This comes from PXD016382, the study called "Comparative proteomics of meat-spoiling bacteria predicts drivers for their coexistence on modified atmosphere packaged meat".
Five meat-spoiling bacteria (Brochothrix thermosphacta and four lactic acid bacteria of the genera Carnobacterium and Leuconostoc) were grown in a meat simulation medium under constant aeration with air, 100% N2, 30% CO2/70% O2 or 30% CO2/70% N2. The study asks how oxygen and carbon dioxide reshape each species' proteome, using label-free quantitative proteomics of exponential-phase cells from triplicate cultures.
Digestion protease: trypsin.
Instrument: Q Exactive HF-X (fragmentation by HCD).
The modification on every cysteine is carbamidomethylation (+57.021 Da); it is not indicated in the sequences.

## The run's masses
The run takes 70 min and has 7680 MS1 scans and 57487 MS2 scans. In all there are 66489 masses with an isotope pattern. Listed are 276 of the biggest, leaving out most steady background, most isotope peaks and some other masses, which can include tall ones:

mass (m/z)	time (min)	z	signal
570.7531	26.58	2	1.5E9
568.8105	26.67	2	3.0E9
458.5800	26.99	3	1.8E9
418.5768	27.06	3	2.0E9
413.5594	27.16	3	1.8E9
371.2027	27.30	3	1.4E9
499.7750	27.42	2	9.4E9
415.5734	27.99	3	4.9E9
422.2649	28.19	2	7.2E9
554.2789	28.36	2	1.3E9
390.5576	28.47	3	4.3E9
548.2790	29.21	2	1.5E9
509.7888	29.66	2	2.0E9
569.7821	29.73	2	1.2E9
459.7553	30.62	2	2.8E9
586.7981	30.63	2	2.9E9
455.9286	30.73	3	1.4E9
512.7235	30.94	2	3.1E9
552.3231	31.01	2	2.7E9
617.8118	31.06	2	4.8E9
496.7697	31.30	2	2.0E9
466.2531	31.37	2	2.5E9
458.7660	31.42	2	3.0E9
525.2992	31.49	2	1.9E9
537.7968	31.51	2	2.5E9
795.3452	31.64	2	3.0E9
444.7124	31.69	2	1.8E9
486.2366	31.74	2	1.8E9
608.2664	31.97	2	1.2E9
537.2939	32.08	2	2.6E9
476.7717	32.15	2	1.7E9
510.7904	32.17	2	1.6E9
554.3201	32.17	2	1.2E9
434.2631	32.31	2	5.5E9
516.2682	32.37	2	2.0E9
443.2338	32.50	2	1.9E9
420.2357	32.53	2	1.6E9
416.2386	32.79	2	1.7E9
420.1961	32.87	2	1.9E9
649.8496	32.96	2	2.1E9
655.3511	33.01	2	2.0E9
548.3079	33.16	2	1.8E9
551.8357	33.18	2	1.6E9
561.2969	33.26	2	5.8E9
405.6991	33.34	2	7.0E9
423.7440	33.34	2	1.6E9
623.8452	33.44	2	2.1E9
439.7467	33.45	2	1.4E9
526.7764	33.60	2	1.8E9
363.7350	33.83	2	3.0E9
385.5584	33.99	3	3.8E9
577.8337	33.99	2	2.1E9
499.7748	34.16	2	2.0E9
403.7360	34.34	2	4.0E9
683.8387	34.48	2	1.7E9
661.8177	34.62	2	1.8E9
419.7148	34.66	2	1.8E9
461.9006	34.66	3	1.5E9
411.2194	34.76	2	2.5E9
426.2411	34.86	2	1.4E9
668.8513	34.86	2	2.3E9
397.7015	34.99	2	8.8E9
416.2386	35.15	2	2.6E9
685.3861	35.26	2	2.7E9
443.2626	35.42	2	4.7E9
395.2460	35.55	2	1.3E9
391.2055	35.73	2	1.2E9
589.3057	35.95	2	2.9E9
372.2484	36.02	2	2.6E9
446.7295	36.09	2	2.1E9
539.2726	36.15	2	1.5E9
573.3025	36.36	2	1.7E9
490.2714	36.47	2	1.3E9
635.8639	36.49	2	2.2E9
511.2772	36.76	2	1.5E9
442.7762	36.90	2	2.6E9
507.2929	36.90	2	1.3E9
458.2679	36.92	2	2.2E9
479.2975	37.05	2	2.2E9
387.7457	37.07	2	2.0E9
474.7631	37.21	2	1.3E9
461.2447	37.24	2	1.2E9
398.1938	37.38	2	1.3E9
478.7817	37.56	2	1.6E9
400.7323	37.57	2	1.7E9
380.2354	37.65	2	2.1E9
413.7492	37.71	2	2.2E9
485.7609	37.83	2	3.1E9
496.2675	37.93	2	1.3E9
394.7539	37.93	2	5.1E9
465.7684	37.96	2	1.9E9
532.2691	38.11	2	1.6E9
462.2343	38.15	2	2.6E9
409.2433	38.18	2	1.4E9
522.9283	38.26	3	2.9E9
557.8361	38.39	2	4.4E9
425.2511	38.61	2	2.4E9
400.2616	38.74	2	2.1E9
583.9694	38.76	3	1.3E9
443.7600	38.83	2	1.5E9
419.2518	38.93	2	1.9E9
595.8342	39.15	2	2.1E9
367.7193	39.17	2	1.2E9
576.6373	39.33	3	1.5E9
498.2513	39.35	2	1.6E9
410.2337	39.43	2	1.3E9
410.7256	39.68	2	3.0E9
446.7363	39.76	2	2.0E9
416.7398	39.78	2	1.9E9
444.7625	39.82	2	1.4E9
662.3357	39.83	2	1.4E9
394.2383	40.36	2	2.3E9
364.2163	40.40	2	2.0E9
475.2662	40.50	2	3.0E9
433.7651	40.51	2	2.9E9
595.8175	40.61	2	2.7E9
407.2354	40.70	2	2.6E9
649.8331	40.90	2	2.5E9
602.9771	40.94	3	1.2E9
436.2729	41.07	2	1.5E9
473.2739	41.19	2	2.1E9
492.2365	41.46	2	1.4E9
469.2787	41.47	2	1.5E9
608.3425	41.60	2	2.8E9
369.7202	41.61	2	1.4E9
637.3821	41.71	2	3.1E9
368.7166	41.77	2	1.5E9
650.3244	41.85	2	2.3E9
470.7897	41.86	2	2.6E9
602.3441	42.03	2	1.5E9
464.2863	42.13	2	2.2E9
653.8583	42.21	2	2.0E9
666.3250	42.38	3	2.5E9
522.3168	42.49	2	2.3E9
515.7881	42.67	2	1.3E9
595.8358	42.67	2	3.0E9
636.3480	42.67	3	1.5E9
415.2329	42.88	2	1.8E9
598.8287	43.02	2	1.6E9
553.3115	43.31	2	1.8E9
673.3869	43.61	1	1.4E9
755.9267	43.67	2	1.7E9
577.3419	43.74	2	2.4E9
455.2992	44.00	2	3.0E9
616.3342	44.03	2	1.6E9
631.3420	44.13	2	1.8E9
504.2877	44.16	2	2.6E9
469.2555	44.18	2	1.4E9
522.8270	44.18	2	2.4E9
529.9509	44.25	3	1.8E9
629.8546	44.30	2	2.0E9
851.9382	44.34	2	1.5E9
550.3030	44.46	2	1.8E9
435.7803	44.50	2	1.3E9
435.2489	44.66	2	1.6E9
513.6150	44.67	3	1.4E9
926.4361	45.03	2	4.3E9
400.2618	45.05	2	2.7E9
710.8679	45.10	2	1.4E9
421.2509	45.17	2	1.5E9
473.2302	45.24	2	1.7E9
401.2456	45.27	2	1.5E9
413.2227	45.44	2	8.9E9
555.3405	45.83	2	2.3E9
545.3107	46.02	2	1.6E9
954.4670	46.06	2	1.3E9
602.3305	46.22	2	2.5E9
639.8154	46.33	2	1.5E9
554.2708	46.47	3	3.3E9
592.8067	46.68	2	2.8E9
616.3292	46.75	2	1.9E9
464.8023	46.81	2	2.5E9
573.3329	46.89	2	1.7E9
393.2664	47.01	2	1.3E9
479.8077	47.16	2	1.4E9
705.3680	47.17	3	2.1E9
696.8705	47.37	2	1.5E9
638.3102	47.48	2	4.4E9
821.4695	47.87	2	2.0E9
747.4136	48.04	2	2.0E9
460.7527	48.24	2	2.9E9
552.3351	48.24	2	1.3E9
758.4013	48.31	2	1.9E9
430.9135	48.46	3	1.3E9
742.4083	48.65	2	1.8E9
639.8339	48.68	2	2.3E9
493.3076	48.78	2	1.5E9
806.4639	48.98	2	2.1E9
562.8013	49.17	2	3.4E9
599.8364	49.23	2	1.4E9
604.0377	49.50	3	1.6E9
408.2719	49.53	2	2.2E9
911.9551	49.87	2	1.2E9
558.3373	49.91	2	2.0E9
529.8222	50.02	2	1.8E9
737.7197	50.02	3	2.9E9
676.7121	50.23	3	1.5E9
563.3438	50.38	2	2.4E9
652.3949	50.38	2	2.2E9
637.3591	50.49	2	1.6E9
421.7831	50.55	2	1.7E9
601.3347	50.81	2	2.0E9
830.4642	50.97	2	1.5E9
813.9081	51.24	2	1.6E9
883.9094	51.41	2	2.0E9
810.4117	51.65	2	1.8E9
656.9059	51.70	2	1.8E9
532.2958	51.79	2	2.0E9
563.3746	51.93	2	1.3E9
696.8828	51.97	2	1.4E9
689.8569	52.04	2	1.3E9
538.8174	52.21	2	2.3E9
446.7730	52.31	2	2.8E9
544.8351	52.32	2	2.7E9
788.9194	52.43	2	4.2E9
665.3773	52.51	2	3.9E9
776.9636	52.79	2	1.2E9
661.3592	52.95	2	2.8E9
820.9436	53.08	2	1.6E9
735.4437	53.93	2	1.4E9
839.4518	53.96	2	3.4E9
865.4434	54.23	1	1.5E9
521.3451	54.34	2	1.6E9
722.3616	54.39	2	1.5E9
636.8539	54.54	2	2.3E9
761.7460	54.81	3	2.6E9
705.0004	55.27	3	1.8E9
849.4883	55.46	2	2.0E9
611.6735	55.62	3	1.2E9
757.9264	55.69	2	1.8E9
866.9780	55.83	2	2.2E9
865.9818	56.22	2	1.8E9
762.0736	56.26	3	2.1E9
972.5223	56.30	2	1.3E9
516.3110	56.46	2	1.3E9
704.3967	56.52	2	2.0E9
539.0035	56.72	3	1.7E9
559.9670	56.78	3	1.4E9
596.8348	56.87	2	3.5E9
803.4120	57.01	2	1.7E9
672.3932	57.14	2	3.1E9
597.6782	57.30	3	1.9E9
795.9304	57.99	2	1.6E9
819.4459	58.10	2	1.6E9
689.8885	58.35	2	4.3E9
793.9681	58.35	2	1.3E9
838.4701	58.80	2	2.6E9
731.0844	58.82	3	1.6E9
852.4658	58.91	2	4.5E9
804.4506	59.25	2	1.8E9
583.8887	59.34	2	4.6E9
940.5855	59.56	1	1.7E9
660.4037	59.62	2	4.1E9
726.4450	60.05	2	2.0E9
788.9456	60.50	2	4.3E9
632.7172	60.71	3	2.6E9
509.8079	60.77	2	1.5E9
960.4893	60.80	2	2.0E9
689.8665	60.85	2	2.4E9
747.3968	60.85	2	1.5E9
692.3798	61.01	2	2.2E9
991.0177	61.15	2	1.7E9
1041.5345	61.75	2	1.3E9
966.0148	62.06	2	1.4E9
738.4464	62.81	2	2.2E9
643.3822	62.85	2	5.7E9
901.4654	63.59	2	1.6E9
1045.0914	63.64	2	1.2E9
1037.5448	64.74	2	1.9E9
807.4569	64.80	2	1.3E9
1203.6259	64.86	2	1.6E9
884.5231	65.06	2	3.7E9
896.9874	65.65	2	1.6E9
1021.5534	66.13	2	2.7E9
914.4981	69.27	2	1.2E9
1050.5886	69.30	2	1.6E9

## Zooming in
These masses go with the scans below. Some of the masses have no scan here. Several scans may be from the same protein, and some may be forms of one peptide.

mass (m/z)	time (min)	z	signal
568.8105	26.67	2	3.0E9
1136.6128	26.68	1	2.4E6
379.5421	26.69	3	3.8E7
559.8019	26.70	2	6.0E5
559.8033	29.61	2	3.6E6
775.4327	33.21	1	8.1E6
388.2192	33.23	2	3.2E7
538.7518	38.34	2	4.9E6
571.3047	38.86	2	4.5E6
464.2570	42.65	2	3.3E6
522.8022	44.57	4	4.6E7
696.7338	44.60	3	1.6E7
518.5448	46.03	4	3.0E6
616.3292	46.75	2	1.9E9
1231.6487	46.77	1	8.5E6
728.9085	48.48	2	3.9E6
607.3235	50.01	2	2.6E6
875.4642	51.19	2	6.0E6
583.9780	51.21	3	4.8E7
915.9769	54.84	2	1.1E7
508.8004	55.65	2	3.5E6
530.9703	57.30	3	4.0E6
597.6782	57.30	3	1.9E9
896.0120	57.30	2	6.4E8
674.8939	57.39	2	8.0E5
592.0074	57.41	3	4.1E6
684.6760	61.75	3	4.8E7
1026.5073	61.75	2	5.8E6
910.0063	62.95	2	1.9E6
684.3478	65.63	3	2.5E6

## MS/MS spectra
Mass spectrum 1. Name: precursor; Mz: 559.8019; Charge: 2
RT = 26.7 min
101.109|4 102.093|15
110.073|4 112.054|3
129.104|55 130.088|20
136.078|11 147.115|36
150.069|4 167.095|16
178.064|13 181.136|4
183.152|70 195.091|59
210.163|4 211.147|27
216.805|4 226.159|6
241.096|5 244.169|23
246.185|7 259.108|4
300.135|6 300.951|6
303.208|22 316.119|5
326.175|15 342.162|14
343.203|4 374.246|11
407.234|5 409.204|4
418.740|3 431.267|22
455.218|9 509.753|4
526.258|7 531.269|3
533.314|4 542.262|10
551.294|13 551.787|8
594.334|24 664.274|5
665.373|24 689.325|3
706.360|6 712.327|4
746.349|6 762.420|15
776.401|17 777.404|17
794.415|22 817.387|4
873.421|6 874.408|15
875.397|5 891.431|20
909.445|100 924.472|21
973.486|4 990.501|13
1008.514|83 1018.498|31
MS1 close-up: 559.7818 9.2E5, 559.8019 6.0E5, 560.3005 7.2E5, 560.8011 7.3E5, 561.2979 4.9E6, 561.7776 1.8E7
Peaks accounted for: no assignments
Proposed sequence: unassigned

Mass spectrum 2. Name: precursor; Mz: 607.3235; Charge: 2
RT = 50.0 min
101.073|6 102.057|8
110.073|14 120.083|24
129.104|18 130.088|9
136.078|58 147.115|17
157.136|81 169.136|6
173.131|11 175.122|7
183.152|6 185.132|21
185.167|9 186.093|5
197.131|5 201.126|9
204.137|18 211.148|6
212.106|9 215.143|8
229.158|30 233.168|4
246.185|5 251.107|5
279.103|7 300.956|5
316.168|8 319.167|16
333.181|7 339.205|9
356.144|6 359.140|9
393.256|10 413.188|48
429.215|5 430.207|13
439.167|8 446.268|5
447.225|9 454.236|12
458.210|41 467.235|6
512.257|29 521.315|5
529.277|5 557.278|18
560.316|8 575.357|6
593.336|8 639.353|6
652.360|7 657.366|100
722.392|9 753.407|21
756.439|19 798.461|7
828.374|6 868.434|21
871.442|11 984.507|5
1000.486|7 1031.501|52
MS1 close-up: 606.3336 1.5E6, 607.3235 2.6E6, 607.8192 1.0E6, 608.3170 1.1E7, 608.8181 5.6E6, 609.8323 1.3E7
Peaks accounted for: 101.073: Imm-Q | 120.083: Imm-F | 129.104: y1-H2O | 130.088: y1-NH3 | 147.115: y1 | 204.137: y2 | 316.168: a3 | 319.167: y3 | 339.205: int(PLQ) | 359.140: int(D[Dehydrated]FN) | 429.215: y4-H2O | 447.225: y4 | 454.236: int(PLQD) | 458.210: b4 | 557.278: b5 | 560.316: y5 | 639.353: y6-H2O | 657.366: y6 | 756.439: y7
Proposed sequence: VD[Dehydrated]FNVPLQDGK (prob. 85%)
Source protein: Phosphoglycerate kinase (pgk, A0A1D2KJJ8)

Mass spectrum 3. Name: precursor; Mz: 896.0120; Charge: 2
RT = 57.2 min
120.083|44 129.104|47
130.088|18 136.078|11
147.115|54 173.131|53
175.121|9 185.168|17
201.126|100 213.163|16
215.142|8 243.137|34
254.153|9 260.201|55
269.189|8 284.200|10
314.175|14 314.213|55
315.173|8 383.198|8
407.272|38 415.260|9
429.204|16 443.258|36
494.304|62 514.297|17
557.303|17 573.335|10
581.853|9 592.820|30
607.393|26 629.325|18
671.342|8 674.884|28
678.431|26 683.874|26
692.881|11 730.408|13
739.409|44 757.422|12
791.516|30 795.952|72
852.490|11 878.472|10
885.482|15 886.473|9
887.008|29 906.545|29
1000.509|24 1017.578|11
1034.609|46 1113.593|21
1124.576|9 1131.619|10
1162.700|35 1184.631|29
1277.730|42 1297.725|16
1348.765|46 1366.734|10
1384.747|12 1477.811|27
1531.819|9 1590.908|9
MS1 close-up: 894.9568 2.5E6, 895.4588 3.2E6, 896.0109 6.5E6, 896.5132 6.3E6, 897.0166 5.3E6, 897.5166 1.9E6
Peaks accounted for: 120.083: Imm-F | 129.104: y1-H2O | 130.088: y1-NH3 | 147.115: y1 | 173.131: a2 | 201.126: b2 | 215.142: int(LE-CO) | 243.137: int(LE) | 260.201: y2 | 314.175: int(LEA) | 314.213: b3 | 315.173: int(ADK) | 407.272: y3 | 415.260: a4 | 429.204: int(LEAD) | 443.258: b4 | 494.304: y4 | 514.297: b5 | 557.303: b10²⁺ | 573.335: y10-NH3²⁺ | 581.853: y10²⁺ | 592.820: b11²⁺ | 607.393: y5 | 629.325: b6 | 674.884: y12²⁺ | 678.431: y6 | 683.874: b13-H2O²⁺ | 692.881: b13²⁺ | 730.408: y13-H2O²⁺ | 739.409: y13²⁺ | 757.422: b7 | 791.516: y7 | 795.952: y14²⁺ | 852.490: y15²⁺ | 885.482: b8 | 887.008: precursor-H2O²⁺ | 906.545: y8 | 1000.509: b9 | 1017.578: y9-NH3 | 1034.609: y9 | 1113.593: b10 | 1162.700: y10 | 1184.631: b11 | 1277.730: y11 | 1297.725: b12 | 1348.765: y12 | 1366.734: b13-H2O | 1384.747: b13 | 1477.811: y13 | 1531.819: b14 | 1590.908: y14
Proposed sequence: SLLEADKQDLALSFLK (prob. 99%)
Source protein: Phosphoglycerate kinase (pgk, A0A1D2KJJ8)

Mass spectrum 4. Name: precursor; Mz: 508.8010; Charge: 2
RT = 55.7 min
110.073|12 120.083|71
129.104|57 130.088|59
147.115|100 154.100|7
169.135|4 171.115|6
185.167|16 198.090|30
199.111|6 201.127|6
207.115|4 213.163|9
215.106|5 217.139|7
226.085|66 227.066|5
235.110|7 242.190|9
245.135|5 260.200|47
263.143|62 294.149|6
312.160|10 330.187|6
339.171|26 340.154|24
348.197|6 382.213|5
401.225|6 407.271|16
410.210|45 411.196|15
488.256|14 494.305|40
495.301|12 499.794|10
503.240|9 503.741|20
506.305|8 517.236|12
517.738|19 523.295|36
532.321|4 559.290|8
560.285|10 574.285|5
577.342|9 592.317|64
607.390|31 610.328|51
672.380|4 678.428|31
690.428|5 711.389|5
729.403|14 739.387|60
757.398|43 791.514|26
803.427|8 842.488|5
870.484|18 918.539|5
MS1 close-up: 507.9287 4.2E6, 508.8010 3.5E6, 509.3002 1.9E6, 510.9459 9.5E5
Compared with scan 3, the neutral mass is about 774.42 Da lighter. The peaks in common include scan 3's y1, y2, y3, y4, y5, y6 and y7. Shifted by that mass: scan 3's b9 to 226.085 (b2 here), b10 to 339.171 (b3 here), b11 to 410.210 (b4 here), b12 to 523.295 (b5 here), b13 to 610.328 (b6 here).
Peaks accounted for: 120.083: Imm-F | 129.104: y1-H2O | 130.088: y1-NH3 | 147.115: y1 | 198.090: a2 | 201.127: int(LS) | 207.115: int(SF-CO) | 226.085: b2 | 235.110: int(SF) | 242.190: y2-H2O | 260.200: y2 | 330.187: int(LSF-H2O) | 339.171: b3 | 348.197: int(LSF) | 382.213: a4 | 407.271: y3 | 410.210: b4 | 494.305: y4 | 495.301: a5 | 499.794: precursor-H2O²⁺ | 523.295: b5 | 592.317: b6-H2O | 607.390: y5 | 610.328: b6 | 678.428: y6 | 729.403: a7 | 739.387: b7-H2O | 757.398: b7 | 791.514: y7 | 842.488: a8 | 870.484: b8
Proposed sequence: QD[Dehydrated]LALSFLK (prob. 90%)
Source protein: Phosphoglycerate kinase (pgk, A0A1D2KJJ8)

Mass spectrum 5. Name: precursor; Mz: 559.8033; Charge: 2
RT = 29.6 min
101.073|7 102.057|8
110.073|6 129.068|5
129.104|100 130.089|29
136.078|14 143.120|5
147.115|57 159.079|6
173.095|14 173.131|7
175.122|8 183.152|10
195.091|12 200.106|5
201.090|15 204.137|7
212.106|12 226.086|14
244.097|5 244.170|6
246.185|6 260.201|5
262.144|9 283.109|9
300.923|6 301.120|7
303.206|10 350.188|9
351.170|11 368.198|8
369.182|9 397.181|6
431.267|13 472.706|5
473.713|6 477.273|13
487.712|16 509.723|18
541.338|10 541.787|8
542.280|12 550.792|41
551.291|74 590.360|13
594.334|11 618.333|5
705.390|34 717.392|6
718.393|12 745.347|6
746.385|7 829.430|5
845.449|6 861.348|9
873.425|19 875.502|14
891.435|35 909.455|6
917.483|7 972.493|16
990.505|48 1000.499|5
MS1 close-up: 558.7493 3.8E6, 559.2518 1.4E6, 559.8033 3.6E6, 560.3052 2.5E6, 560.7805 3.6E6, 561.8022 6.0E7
Peaks accounted for: 101.073: int(GA-CO) | 102.057: Imm-E | 129.068: int(GA) | 129.104: y1-H2O | 130.089: y1-NH3 | 136.078: Imm-Y | 147.115: y1 | 173.095: int(EA-CO) | 201.090: int(EA) | 246.185: y2 | 303.206: y3 | 397.181: int(VD[Dehydrated]EA) | 431.267: y5 | 551.291: precursor-NH3²⁺ | 594.334: y6 | 873.425: b9 | 891.435: y9 | 972.493: b10 | 990.505: y10
Proposed sequence: KVD[Dehydrated]EAYGAGVK (prob. 60%); or KVDE[Dehydrated]AYGAGVK (prob. 30%)
Localization is not certain.
Source protein: Phosphoglycerate kinase (pgk, A0A1D2KJJ8)

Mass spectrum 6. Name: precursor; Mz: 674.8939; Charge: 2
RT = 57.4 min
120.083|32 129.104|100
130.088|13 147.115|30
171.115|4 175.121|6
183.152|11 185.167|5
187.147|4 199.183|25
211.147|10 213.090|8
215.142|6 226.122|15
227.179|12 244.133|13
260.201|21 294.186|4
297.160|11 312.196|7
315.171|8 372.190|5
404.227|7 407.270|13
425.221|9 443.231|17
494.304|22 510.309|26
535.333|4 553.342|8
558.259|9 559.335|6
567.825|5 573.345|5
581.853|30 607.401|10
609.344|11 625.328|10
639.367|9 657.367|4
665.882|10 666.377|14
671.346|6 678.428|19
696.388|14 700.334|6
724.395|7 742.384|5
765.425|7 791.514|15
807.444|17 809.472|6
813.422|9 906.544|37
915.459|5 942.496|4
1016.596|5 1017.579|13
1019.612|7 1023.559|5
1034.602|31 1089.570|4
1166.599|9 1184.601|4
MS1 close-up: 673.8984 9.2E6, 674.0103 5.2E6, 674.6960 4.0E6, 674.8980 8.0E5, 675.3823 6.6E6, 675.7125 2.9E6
Compared with scan 3, the neutral mass is about 442.24 Da lighter. Recurring here: that scan's y2, y3, y4, y6, y7, y8, y9 and y10²⁺. Shifted by that mass: that scan's b9 to 558.259 (b5 here), b10 to 671.346 (b6 here), b11 to 742.384 (b7 here), b13 to 942.496 (b9 here), b14 to 1089.570 (b10 here).
Peaks accounted for: 120.083: Imm-F | 129.104: y1-H2O | 130.088: y1-NH3 | 147.115: y1 | 244.133: int(DK) | 260.201: y2 | 297.160: b3-H2O | 315.171: b3 | 372.190: int(DKQ) | 407.270: y3 | 425.221: b4-H2O | 443.231: b4 | 494.304: y4 | 558.259: b5 | 573.345: y10-NH3²⁺ | 581.853: y10²⁺ | 639.367: y11²⁺ | 665.882: precursor-H2O²⁺ | 666.377: precursor-NH3²⁺ | 671.346: b6 | 678.428: y6 | 742.384: b7 | 791.514: y7 | 906.544: y8 | 942.496: b9 | 1016.596: y9-H2O | 1017.579: y9-NH3 | 1034.602: y9 | 1089.570: b10
Proposed sequence: ADKQDLALSFLK (prob. 90%)
Source protein: Phosphoglycerate kinase (pgk, A0A1D2KJJ8)

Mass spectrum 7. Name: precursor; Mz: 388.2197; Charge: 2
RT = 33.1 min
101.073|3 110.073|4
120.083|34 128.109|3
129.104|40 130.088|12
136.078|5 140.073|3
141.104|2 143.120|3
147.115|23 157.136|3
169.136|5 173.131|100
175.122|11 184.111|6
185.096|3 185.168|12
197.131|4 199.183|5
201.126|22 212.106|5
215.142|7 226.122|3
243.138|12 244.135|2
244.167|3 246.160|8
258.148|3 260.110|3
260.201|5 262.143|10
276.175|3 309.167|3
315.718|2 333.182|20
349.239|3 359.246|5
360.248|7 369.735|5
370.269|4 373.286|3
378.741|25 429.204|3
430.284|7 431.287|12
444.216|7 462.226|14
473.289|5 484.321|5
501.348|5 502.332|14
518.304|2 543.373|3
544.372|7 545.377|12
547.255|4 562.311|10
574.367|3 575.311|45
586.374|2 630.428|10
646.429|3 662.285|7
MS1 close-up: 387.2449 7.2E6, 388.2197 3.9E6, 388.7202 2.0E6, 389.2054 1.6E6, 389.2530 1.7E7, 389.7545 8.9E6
Against scan 3, the neutral mass is about 1015.58 Da lighter. Recurring here: scan 3's b2 and y1. Moved by the same mass: scan 3's y11 to 262.143 (y2 here), y12 to 333.182 (y3 here), y13 to 462.226 (y4 here), y14 to 575.311 (y5 here).
Peaks accounted for: 129.104: y1-H2O | 130.088: y1-NH3 | 147.115: y1 | 173.131: a2 | 201.126: b2 | 215.142: int(LE-CO) | 243.138: int(LE) | 244.135: y2-H2O | 262.143: y2 | 333.182: y3 | 429.204: int(LEAD) | 444.216: y4-H2O | 462.226: y4 | 575.311: y5
Proposed sequence: SLLEADK (prob. 99%)
Source protein: Phosphoglycerate kinase (pgk, A0A1D2KJJ8)

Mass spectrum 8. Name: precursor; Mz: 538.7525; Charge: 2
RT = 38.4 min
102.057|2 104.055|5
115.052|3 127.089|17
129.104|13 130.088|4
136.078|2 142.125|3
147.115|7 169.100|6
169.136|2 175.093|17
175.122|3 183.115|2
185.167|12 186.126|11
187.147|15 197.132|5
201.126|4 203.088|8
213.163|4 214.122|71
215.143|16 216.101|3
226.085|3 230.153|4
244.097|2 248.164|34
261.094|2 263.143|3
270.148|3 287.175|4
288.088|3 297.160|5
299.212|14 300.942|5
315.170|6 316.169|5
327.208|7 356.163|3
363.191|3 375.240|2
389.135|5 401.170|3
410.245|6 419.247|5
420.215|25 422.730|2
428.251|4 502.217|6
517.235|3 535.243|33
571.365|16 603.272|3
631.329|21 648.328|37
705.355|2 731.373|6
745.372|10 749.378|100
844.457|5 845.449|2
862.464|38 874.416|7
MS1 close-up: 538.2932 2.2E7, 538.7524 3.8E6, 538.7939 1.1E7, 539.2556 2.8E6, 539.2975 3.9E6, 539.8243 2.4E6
Peaks accounted for: 102.057: Imm-E | 104.055: Imm-M | 175.093: a2 | 203.088: b2 | 263.143: y2 | 316.169: y5²⁺ | 419.247: y3 | 631.329: y5 | 745.372: y6 | 874.416: y7
Proposed sequence: AMENPDRPF (prob. 70%)
Source protein: Phosphoglycerate kinase (pgk, A0A1D2KJJ8), if the peptide is right

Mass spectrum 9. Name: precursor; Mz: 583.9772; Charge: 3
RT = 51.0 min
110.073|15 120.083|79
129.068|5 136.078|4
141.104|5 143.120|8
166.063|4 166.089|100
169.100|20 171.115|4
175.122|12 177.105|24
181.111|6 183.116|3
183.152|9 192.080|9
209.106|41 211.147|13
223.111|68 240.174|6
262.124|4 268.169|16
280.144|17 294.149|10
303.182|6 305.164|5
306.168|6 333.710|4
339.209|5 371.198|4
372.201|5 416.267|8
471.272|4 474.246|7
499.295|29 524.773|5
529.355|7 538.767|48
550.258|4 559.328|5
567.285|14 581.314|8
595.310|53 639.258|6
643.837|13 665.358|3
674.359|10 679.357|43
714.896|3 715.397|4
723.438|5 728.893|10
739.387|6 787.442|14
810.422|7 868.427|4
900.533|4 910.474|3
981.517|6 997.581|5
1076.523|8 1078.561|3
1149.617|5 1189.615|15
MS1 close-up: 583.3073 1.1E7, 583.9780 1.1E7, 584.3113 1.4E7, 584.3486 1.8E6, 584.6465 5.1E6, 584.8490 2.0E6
Peaks accounted for: 110.073: Imm-H | 120.083: Imm-F | 129.068: int(AG) | 141.104: int(PA-CO) | 143.120: int(GI-CO) | 166.089: y1 | 169.100: int(PA) | 171.115: int(GI) | 181.111: a2 | 183.152: int(IP-CO) | 209.106: b2 | 211.147: int(IP) | 223.111: y2 | 268.169: int(PAV) | 280.144: b3 | 294.149: y3 | 339.209: int(PAVA) | 474.246: b10²⁺ | 538.767: b11²⁺ | 595.310: b12²⁺ | 643.837: b13²⁺ | 679.357: b14²⁺ | 728.893: b15²⁺ | 739.387: b8 | 810.422: b9 | 1076.523: b11 | 1189.615: b12
Proposed sequence: AHASTTGIAHEIPAVAGF (prob. 99%)
Source protein: Phosphoglycerate kinase (pgk, A0A1D2KJJ8)

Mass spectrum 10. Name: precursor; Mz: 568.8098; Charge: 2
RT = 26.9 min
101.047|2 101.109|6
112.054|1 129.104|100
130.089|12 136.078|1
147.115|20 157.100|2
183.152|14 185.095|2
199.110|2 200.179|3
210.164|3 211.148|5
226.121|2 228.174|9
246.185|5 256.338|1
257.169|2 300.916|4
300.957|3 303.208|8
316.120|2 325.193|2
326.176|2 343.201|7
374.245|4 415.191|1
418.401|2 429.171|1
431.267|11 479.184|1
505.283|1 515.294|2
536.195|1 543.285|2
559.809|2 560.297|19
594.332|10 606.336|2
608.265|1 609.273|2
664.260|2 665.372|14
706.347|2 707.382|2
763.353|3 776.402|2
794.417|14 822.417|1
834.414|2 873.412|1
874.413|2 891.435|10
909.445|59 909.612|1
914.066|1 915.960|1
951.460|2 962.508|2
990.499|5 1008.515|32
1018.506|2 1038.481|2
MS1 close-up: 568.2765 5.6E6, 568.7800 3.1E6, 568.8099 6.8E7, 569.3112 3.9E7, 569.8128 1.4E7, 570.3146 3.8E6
Peaks accounted for: 101.109: a1 | 129.104: y1-H2O | 130.089: y1-NH3 | 136.078: Imm-Y | 147.115: y1 | 157.100: int(GV) | 200.179: a2 | 210.164: b2-H2O | 211.148: b2-NH3 | 228.174: b2 | 246.185: y2 | 303.208: y3 | 316.120: int(DEA) | 325.193: b3-H2O | 326.176: b3-NH3 | 343.201: b3 | 374.245: y4 | 415.191: int(VDEA) | 431.267: y5 | 479.184: int(DEAY) | 515.294: a5 | 543.285: b5 | 559.809: precursor-H2O²⁺ | 560.297: precursor-NH3²⁺ | 594.332: y6 | 665.372: y7 | 706.347: b6 | 776.402: y8-H2O | 794.417: y8 | 834.414: b8 | 874.413: b9-NH3 | 891.435: b9 | 909.445: y9 | 962.508: a10 | 990.499: b10 | 1008.515: y10
Proposed sequence: KVDEAYGAGVK (prob. 99%)
Source protein: Phosphoglycerate kinase (pgk, A0A1D2KJJ8)

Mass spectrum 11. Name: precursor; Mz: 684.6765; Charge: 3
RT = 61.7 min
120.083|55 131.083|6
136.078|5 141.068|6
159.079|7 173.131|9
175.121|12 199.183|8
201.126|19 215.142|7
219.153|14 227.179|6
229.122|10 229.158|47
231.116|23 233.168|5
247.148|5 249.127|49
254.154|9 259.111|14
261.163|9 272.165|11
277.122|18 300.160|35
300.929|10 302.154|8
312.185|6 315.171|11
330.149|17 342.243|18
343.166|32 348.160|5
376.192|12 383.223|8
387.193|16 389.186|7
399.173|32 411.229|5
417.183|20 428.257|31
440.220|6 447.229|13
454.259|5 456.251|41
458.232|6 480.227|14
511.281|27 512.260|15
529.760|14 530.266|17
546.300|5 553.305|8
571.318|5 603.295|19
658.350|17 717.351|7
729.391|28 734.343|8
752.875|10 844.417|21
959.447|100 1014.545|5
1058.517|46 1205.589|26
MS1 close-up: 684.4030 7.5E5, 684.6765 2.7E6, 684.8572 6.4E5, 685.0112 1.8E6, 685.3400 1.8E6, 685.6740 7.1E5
Peaks accounted for: 120.083: Imm-F | 131.083: int(AS-CO) | 141.068: int(AS-H2O) | 159.079: int(AS) | 173.131: int(SL-CO) | 175.121: y1 | 201.126: int(SL) | 219.153: int(FV-CO) | 229.122: int(DI) | 233.168: int(IF-CO) | 247.148: int(FV) | 249.127: a2 | 254.154: int(ASL-H2O) | 259.111: b2-H2O | 261.163: int(IF) | 272.165: int(ASL) | 277.122: b2 | 300.160: int(LAD) | 312.185: y2 | 330.149: b3-H2O | 348.160: b3 | 376.192: int(DIF) | 383.223: y3 | 387.193: int(SLAD) | 417.183: b4-H2O | 447.229: int(ADIF) | 454.259: y4 | 480.227: y9²⁺ | 511.281: y5 | 529.760: y10²⁺ | 530.266: b5-H2O | 603.295: y11²⁺ | 658.350: y6 | 717.351: y13²⁺ | 729.391: y7 | 734.343: b7 | 752.875: y14²⁺ | 844.417: y8 | 959.447: y9 | 1058.517: y10 | 1205.589: y11
Proposed sequence: EFASLADIFVN[Deamidated]DAFGAAHR (prob. 99%)
Source protein: Phosphoglycerate kinase (pgk, A0A1D2KJJ8)

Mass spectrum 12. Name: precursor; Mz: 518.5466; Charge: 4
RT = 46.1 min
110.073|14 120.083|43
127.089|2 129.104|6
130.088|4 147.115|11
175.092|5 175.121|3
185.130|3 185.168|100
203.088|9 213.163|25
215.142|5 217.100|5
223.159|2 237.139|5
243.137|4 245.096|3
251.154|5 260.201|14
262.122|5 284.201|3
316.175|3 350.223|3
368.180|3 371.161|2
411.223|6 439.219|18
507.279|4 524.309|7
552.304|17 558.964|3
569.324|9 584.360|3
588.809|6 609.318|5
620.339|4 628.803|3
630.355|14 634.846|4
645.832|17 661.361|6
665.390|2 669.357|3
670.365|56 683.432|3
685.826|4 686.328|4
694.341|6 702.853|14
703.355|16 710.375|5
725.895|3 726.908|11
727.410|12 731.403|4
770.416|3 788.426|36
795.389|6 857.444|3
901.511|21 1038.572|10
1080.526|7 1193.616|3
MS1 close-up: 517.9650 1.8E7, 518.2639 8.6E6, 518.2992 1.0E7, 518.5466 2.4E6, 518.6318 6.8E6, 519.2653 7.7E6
Peaks accounted for: no assignments
Proposed sequence: no peptide assigned

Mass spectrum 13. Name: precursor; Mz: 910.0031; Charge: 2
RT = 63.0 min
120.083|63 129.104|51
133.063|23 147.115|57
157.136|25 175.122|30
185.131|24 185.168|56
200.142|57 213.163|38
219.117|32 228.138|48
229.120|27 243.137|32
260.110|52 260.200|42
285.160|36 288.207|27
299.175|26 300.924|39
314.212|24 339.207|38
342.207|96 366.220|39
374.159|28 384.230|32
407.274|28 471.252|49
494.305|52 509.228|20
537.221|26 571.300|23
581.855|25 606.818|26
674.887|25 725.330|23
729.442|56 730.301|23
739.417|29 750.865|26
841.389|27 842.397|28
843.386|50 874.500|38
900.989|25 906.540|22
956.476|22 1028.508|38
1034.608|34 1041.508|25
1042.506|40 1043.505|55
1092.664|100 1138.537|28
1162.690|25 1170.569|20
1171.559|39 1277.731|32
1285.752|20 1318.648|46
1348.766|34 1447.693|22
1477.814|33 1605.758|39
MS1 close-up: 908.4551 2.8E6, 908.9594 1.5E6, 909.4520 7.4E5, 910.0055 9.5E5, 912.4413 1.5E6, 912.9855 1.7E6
Compared with scan 3, this peptide measures about 27.98 Da heavier. The peaks in common include scan 3's y9, y10, y10²⁺, y11, y12, y12²⁺, y13 and y13²⁺. Shifted by that mass, divided by the ion's charge: that scan's b4 to 471.252, b9 to 1028.508, b10²⁺ to 571.300, b11²⁺ to 606.818.
Peaks accounted for: 120.083: Imm-F | 129.104: y1-H2O | 147.115: y1 | 229.120: b2 | 260.200: y2 | 314.212: a3 | 342.207: b3 | 407.274: y3 | 471.252: b4 | 494.305: y4 | 571.300: b10²⁺ | 581.855: y10²⁺ | 606.818: b11²⁺ | 674.887: y12²⁺ | 739.417: y13²⁺ | 906.540: y8 | 1028.508: b9 | 1034.608: y9 | 1162.690: y10 | 1277.731: y11 | 1348.766: y12 | 1477.814: y13
Proposed sequence: S[Formyl]LLEADKQDLALSFLK (prob. 65%); or [Formyl]-SLLEADKQDLALSFLK (prob. 25%)
Localization is not certain.
Source protein: Phosphoglycerate kinase (pgk, A0A1D2KJJ8)

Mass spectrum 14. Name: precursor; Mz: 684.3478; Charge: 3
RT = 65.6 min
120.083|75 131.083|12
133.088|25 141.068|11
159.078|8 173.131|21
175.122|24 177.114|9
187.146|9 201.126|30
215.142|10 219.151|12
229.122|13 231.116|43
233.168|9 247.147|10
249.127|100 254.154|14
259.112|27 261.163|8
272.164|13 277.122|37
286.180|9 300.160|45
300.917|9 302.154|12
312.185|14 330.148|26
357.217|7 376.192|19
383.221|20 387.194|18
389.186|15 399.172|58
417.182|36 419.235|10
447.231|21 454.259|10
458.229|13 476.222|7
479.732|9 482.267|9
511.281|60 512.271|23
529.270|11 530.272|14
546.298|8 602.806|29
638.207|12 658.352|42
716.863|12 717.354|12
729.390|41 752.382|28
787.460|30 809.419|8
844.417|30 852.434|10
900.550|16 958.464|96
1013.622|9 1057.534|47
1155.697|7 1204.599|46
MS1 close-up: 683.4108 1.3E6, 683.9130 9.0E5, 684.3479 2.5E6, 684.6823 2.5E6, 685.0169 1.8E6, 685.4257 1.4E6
Compared with scan 11, this peptide measures about 0.99 Da lighter. The peaks in common include scan 11's y1, y2, y3, y4, y5, y6, y7 and y8. Moved by the same mass, divided by the ion's charge: scan 11's y9 to 958.464, y9²⁺ to 479.732, y10 to 1057.534, y10²⁺ to 529.270, y11 to 1204.599.
Peaks accounted for: 120.083: Imm-F | 131.083: int(AS-CO) | 141.068: int(AS-H2O) | 159.078: int(AS) | 173.131: int(SL-CO) | 175.122: y1 | 201.126: int(SL) | 219.151: int(FV-CO) | 229.122: int(DI) | 233.168: int(IF-CO) | 247.147: int(FV) | 249.127: a2 | 254.154: int(ASL-H2O) | 259.112: b2-H2O | 261.163: int(IF) | 272.164: int(ASL) | 277.122: b2 | 300.160: int(LAD) | 312.185: y2 | 330.148: b3-H2O | 376.192: int(DIF) | 383.221: y3 | 387.194: int(SLAD) | 417.182: b4-H2O | 419.235: int(FASL) | 447.231: int(ADIF) | 454.259: y4 | 476.222: int(FVND) | 479.732: y9²⁺ | 511.281: y5 | 529.270: y10²⁺ | 530.272: b5-H2O | 602.806: y11²⁺ | 658.352: y6 | 716.863: y13²⁺ | 729.390: y7 | 752.382: y14²⁺ | 844.417: y8 | 852.434: y16²⁺ | 958.464: y9 | 1057.534: y10 | 1204.599: y11
Proposed sequence: EFASLADIFVNDAFGAAHR (prob. 99%)
Source protein: Phosphoglycerate kinase (pgk, A0A1D2KJJ8)

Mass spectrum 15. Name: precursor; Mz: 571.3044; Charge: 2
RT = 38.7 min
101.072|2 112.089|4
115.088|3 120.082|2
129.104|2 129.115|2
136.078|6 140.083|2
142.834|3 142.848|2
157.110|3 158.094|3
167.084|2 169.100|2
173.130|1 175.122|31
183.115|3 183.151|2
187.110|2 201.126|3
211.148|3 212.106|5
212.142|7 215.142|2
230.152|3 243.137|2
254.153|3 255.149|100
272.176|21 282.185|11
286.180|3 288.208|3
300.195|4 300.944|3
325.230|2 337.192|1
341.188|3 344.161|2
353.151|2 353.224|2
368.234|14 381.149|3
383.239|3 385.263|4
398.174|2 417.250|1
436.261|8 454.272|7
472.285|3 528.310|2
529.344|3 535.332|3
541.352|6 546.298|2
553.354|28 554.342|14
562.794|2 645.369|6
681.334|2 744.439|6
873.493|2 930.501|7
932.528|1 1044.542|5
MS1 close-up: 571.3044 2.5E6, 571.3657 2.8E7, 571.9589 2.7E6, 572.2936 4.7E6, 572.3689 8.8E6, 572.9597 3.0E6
Peaks accounted for: 112.089: Imm-R-NH3 | 129.115: Imm-R | 157.110: y1-H2O | 158.094: y1-NH3 | 175.122: y1 | 212.106: b2 | 288.208: y2 | 381.149: b4-NH3 | 398.174: b4 | 417.250: y3 | 546.298: y4 | 562.794: precursor-NH3²⁺ | 645.369: y5 | 744.439: y6 | 873.493: y7 | 930.501: y8 | 1044.542: y9
Proposed sequence: PNGEVVEELR (prob. 99%)
Source protein: Phosphoglycerate kinase (pgk, A0A1D2KJJ8)

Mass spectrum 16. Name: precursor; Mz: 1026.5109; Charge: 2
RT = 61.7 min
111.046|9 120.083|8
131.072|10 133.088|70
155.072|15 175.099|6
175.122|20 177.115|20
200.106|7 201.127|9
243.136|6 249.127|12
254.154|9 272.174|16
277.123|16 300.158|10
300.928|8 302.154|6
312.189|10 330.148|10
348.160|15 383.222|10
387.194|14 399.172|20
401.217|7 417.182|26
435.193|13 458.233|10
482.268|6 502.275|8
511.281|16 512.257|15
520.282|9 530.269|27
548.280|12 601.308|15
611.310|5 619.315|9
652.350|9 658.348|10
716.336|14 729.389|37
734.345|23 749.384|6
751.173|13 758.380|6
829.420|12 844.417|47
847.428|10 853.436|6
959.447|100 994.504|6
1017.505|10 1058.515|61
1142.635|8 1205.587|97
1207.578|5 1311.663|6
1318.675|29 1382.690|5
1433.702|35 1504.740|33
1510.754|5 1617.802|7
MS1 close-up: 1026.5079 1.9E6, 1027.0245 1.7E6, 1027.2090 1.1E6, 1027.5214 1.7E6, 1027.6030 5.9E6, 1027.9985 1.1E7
The same neutral mass as scan 11, in a different charge state and at about the same time. The peaks in common include scan 11's y3, y5, y6, y7, y8, y9, y10 and y11.
Peaks accounted for: 120.083: Imm-F | 175.122: y1 | 200.106: int(GAA) | 201.127: int(SL) | 249.127: a2 | 277.123: b2 | 300.158: int(LAD) | 330.148: b3-H2O | 348.160: b3 | 383.222: y3 | 387.194: int(SLAD) | 417.182: b4-H2O | 435.193: b4 | 511.281: y5 | 520.282: a5 | 530.269: b5-H2O | 548.280: b5 | 601.308: b6-H2O | 619.315: b6 | 658.348: y6 | 716.336: b7-H2O | 729.389: y7 | 734.345: b7 | 829.420: b8-H2O | 844.417: y8 | 847.428: b8 | 959.447: y9 | 994.504: b9 | 1017.505: precursor-H2O²⁺ | 1058.515: y10 | 1205.587: y11 | 1318.675: y12 | 1433.702: y13 | 1504.740: y14
Proposed sequence: EFASLADIFVN[Deamidated]DAFGAAHR (prob. 99%)
Source protein: Phosphoglycerate kinase (pgk, A0A1D2KJJ8)

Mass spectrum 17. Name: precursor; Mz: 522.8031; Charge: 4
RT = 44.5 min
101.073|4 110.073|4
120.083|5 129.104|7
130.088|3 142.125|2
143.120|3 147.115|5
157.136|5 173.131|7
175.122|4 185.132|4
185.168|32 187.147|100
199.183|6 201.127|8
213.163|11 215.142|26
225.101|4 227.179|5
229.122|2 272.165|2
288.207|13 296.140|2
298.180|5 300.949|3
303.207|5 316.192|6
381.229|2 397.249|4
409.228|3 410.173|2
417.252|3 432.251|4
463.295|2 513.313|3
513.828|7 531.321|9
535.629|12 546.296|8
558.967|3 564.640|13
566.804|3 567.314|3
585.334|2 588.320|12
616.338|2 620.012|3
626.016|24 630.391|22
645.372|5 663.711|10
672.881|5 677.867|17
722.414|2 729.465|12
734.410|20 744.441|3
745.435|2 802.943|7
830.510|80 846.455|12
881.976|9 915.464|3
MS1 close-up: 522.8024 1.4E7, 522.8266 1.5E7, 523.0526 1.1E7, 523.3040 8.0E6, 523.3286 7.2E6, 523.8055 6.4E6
Compared with scan 15, the neutral mass is about 946.59 Da heavier. The peaks in common include that scan's y1, y2, y3, y4, y5 and y6.
Peaks accounted for: 110.073: Imm-H | 175.122: y1 | 185.168: a2 | 213.163: b2 | 272.165: int(LAS) | 288.207: y2 | 296.140: int(ASH) | 409.228: int(LASH) | 417.252: y3 | 535.629: y14³⁺ | 546.296: y4 | 564.640: y15³⁺ | 588.320: y16³⁺ | 626.016: y17³⁺ | 645.372: y5 | 663.711: y18³⁺ | 672.881: b13²⁺ | 677.867: y12²⁺ | 722.414: b14²⁺ | 734.410: y13²⁺ | 744.441: y6 | 802.943: y14²⁺ | 846.455: y15²⁺ | 881.976: y16²⁺
Proposed sequence: VLLASHLGRPNGEVVEELR (prob. 99%)
Source protein: Phosphoglycerate kinase (pgk, A0A1D2KJJ8)
Probably co-isolated: TITVVVEGVK, 2+, precursor 522.83. Ions: 147.115: y1 | 215.142: b2 | 303.207: y3 | 316.192: b3 | 432.251: y4 | 531.321: y5 | 630.391: y6 | 729.465: y7 | 830.510: y8

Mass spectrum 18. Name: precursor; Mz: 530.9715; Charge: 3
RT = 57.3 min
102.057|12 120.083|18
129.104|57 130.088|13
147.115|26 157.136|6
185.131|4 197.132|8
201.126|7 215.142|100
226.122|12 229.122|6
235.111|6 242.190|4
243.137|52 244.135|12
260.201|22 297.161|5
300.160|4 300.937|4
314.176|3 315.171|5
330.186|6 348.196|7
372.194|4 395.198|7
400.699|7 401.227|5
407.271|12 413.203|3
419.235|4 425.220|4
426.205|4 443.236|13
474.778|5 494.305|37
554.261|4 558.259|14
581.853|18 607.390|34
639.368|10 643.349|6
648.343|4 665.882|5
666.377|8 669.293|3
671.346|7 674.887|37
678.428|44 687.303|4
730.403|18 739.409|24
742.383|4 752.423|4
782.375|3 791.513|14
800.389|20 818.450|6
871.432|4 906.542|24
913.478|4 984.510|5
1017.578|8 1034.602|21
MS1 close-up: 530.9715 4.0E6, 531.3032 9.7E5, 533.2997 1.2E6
Relative to scan 3, this peptide measures about 200.12 Da lighter. The two peak together, so the shorter may have broken off the longer in the ion source. Shared peaks include that scan's y5, y6, y7, y8, y9, y10²⁺, y12²⁺ and y13²⁺. Moved by the same mass: that scan's b4 to 243.137 (b2 here), b5 to 314.176 (b3 here), b9 to 800.389 (b7 here), b10 to 913.478 (b8 here), b11 to 984.510 (b9 here).
Peaks accounted for: 102.057: Imm-E | 120.083: Imm-F | 129.104: y1-H2O | 130.088: y1-NH3 | 147.115: y1 | 157.136: int(LA-CO) | 185.131: int(LA) | 201.126: int(LS) | 215.142: a2 | 229.122: int(DL) | 235.111: int(SF) | 242.190: y2-H2O | 243.137: b2 | 244.135: int(DK) | 260.201: y2 | 300.160: int(DLA) | 314.176: b3 | 315.171: int(ADK) | 330.186: int(LSF-H2O) | 348.196: int(LSF) | 372.194: int(DKQ) | 400.699: b7²⁺ | 407.271: y3 | 419.235: int(ALSF) | 494.305: y4 | 581.853: y10²⁺ | 607.390: y5 | 639.368: y11²⁺ | 665.882: y12-H2O²⁺ | 666.377: y12-NH3²⁺ | 674.887: y12²⁺ | 678.428: y6 | 730.403: y13-H2O²⁺ | 739.409: y13²⁺ | 782.375: b7-H2O | 791.513: y7 | 800.389: b7 | 906.542: y8 | 913.478: b8 | 984.510: b9 | 1017.578: y9-NH3 | 1034.602: y9
Proposed sequence: LEADKQDLALSFLK (prob. 99%)
Source protein: Phosphoglycerate kinase (pgk, A0A1D2KJJ8)

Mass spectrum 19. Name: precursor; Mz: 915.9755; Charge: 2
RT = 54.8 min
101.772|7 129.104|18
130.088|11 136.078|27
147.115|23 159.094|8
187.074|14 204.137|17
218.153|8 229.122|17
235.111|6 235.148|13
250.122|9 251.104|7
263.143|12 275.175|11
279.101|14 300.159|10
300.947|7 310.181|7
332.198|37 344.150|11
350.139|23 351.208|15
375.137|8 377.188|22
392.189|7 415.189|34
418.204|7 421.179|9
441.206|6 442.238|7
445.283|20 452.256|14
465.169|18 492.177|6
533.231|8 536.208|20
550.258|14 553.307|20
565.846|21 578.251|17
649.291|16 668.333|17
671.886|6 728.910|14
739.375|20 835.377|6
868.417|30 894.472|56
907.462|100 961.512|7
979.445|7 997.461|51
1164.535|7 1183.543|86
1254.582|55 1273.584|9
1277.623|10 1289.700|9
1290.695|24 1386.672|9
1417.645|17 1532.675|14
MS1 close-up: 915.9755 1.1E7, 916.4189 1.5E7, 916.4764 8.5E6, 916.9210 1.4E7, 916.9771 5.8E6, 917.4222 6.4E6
Peaks accounted for: 129.104: y1-H2O | 130.088: y1-NH3 | 147.115: y1 | 218.153: y2 | 275.175: y3 | 332.198: y4 | 375.137: b3 | 445.283: y5 | 565.846: y11²⁺ | 671.886: y13²⁺ | 728.910: y14²⁺ | 907.462: precursor-NH3²⁺ | 1273.584: b11 | 1386.672: b12
Proposed sequence: [Carbamyl]-AMENPDRPFTAIIGGAK (prob. 85%)
Source protein: Phosphoglycerate kinase (pgk, A0A1D2KJJ8)

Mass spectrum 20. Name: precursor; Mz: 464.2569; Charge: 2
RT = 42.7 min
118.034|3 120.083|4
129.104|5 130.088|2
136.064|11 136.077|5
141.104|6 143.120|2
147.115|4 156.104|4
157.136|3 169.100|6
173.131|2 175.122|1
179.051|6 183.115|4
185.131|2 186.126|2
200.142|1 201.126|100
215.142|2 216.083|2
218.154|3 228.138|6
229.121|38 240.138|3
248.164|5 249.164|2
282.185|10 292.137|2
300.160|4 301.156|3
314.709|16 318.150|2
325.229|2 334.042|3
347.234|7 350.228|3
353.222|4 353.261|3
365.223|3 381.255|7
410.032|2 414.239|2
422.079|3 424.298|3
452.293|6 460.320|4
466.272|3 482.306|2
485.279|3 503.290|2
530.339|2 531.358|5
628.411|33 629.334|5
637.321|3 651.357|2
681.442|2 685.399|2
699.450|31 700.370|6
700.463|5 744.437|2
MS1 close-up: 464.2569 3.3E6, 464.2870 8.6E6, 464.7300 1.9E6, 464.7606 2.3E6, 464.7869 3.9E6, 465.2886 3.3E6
Peaks accounted for: 120.083: Imm-F | 129.104: y1-H2O | 130.088: y1-NH3 | 136.077: Imm-Y | 147.115: y1 | 200.142: a3 | 201.126: y2-NH3 | 218.154: y2 | 228.138: b3 | 365.223: y3 | 466.272: y4 | 629.334: y5 | 700.370: y6
Proposed sequence: GGLAYTFAK (prob. 99%)
Source protein: Phosphoglycerate kinase (pgk, A0A1D2KJJ8)

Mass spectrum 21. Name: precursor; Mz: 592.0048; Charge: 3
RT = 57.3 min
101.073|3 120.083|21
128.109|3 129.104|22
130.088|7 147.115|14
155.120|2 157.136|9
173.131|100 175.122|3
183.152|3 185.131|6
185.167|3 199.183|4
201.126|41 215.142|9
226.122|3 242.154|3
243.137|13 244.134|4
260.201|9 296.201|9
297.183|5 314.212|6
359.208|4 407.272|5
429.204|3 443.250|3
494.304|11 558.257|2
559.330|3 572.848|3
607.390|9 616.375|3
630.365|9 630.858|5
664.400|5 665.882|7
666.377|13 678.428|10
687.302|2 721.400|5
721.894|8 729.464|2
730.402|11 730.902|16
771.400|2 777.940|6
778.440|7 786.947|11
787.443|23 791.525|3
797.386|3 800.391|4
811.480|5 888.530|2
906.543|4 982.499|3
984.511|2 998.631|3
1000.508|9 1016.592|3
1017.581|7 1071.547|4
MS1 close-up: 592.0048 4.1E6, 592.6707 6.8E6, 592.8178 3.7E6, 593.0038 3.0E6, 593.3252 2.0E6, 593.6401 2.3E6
Compared with scan 3, the neutral mass is about 17.02 Da lighter. Recurring here: that scan's b3, y1, y2, y3, y4, y5, y6 and y8. Moved by the same mass, divided by the ion's charge: scan 3's y9 to 1017.581, y12²⁺ to 666.377, y13²⁺ to 730.902, y14²⁺ to 787.443.
Peaks accounted for: 120.083: Imm-F | 129.104: y1-H2O | 130.088: y1-NH3 | 147.115: y1 | 157.136: int(LA-CO) | 173.131: a2 | 185.131: int(LA) | 201.126: b2 | 215.142: int(LE-CO) | 243.137: int(LE) | 244.134: int(DK) | 260.201: y2 | 296.201: b3-H2O | 314.212: b3 | 407.272: y3 | 429.204: int(LEAD) | 494.304: y4 | 607.390: y5 | 630.858: y11²⁺ | 666.377: y12²⁺ | 678.428: y6 | 721.894: y13-H2O²⁺ | 730.902: y13²⁺ | 778.440: y14-H2O²⁺ | 787.443: y14²⁺ | 888.530: y8-H2O | 906.543: y8 | 1017.581: y9
Proposed sequence: SLLEADKQ[Ammonia-loss]DLALSFLK (prob. 70%)
Source protein: Phosphoglycerate kinase (pgk, A0A1D2KJJ8), if the peptide is right

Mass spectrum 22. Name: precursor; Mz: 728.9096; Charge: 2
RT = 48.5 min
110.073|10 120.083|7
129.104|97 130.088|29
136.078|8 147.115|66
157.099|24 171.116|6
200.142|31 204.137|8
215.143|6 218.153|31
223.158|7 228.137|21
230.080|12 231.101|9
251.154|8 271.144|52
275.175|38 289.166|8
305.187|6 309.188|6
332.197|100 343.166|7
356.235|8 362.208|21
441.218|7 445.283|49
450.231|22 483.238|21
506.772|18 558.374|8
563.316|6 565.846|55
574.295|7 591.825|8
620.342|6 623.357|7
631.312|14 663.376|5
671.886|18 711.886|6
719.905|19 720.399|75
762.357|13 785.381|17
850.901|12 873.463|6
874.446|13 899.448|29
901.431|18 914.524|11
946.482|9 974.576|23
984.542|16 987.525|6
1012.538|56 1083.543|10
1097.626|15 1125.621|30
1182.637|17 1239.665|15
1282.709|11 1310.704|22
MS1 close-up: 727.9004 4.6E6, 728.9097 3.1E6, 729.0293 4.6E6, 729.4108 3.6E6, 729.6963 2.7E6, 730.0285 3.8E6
Relative to scan 19, the neutral mass is about 374.13 Da lighter. Recurring here: that scan's y1, y2, y3, y4, y5, y11²⁺ and y13²⁺. Shifted by that mass: scan 19's b11 to 899.448 (b8 here), b12 to 1012.538 (b9 here).
Peaks accounted for: 120.083: Imm-F | 129.104: y1-H2O | 130.088: y1-NH3 | 147.115: y1 | 171.116: int(IG) | 200.142: y2-H2O | 218.153: y2 | 228.137: int(IGG) | 275.175: y3 | 332.197: y4 | 445.283: y5 | 450.231: b8²⁺ | 483.238: b4 | 506.772: b9²⁺ | 558.374: y6 | 563.316: b10²⁺ | 565.846: y11²⁺ | 591.825: b11²⁺ | 620.342: b12²⁺ | 623.357: y12²⁺ | 663.376: y13-NH3²⁺ | 671.886: y13²⁺ | 719.905: precursor-H2O²⁺ | 720.399: precursor-NH3²⁺ | 899.448: b8 | 974.576: y10 | 984.542: a9 | 1012.538: b9 | 1097.626: a10 | 1125.621: b10 | 1182.637: b11 | 1239.665: b12 | 1282.709: a13 | 1310.704: b13
Proposed sequence: NPDRPFTAIIGGAK (prob. 99%)
Source protein: Phosphoglycerate kinase (pgk, A0A1D2KJJ8)

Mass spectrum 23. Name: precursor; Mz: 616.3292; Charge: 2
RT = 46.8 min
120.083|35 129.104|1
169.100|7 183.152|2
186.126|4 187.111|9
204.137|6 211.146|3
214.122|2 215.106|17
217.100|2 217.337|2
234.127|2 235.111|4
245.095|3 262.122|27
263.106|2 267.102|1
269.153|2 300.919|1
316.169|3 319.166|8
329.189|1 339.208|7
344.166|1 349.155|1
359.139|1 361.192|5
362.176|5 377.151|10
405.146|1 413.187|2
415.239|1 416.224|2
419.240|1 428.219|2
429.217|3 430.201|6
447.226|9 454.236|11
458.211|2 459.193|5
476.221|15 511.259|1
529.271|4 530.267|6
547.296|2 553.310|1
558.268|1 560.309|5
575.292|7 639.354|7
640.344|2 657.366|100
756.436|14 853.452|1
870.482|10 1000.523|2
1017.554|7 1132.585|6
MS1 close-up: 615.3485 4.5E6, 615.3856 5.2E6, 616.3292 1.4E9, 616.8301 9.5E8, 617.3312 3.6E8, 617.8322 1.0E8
Against scan 2, this peptide measures about 18.01 Da heavier. Recurring here: scan 2's y2, y3, y4, y5, y6 and y7. Shifted by that mass: that scan's b4 to 476.221, b5 to 575.292.
Peaks accounted for: 120.083: Imm-F | 129.104: y1-H2O | 183.152: int(PL-CO) | 186.126: y2-H2O | 187.111: a2 | 204.137: y2 | 211.146: int(PL) | 214.122: int(NV) | 215.106: b2 | 234.127: int(FN-CO) | 235.111: int(DF-CO) | 262.122: int(FN) | 263.106: int(DF) | 319.166: y3 | 329.189: y6²⁺ | 339.208: int(PLQ) | 344.166: b3-H2O | 361.192: int(FNV) | 362.176: b3 | 377.151: int(DFN) | 429.217: y4-H2O | 430.201: y4-NH3 | 447.226: y4 | 454.236: int(PLQD) | 458.211: b4-H2O | 459.193: b4-NH3 | 476.221: b4 | 511.259: int(PLQDG) | 547.296: a5 | 558.268: b5-NH3 | 560.309: y5 | 575.292: b5 | 639.354: y6-H2O | 640.344: y6-NH3 | 657.366: y6 | 756.436: y7 | 853.452: y8-NH3 | 870.482: y8 | 1000.523: y9-NH3 | 1017.554: y9 | 1132.585: y10
Proposed sequence: VDFNVPLQDGK (prob. 99%)
Source protein: Phosphoglycerate kinase (pgk, A0A1D2KJJ8)

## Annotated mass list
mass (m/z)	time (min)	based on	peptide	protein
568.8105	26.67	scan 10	KVDEAYGAGVK	pgk
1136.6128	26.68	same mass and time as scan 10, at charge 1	KVDEAYGAGVK	pgk
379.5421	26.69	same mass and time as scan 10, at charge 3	KVDEAYGAGVK	pgk
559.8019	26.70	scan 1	unlabelled	-
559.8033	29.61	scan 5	KVD[Dehydrated]EAYGAGVK (site uncertain)	pgk
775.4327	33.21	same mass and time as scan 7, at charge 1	SLLEADK	pgk
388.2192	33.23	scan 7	SLLEADK	pgk
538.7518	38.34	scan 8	AMENPDRPF (uncertain)	pgk, if the peptide is right
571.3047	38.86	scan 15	PNGEVVEELR	pgk
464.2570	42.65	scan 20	GGLAYTFAK	pgk
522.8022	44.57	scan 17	VLLASHLGRPNGEVVEELR	pgk
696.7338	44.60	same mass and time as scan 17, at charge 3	VLLASHLGRPNGEVVEELR	pgk
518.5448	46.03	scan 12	unlabelled	-
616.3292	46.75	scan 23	VDFNVPLQDGK	pgk
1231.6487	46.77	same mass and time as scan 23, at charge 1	VDFNVPLQDGK	pgk
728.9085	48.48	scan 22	NPDRPFTAIIGGAK	pgk
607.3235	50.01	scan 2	VD[Dehydrated]FNVPLQDGK	pgk
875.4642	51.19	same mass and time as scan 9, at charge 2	AHASTTGIAHEIPAVAGF	pgk
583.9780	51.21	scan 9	AHASTTGIAHEIPAVAGF	pgk
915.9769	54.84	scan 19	[Carbamyl]-AMENPDRPFTAIIGGAK	pgk
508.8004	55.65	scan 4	QD[Dehydrated]LALSFLK	pgk
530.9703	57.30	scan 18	LEADKQDLALSFLK	pgk
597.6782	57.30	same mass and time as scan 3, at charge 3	SLLEADKQDLALSFLK	pgk
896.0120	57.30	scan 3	SLLEADKQDLALSFLK	pgk
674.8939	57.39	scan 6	ADKQDLALSFLK	pgk
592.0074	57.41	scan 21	SLLEADKQ[Ammonia-loss]DLALSFLK (uncertain)	pgk, if the peptide is right
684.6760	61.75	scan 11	EFASLADIFVN[Deamidated]DAFGAAHR	pgk
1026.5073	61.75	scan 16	EFASLADIFVN[Deamidated]DAFGAAHR	pgk
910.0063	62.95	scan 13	S[Formyl]LLEADKQDLALSFLK (site uncertain)	pgk
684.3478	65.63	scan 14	EFASLADIFVNDAFGAAHR	pgk

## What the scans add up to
- Scans 2, 3, 4, 5, 6, 7, 9, 10, 11, 13, 14, 15, 16, 17, 18, 19, 20, 22 and 23: 14 peptides of Phosphoglycerate kinase (pgk, A0A1D2KJJ8). These scans cover residues 20-30, 54-72, 90-100, 133-169, 181-197, 219-227 and 236-251 of its 393 residues. Scans 8 and 21 may belong here too.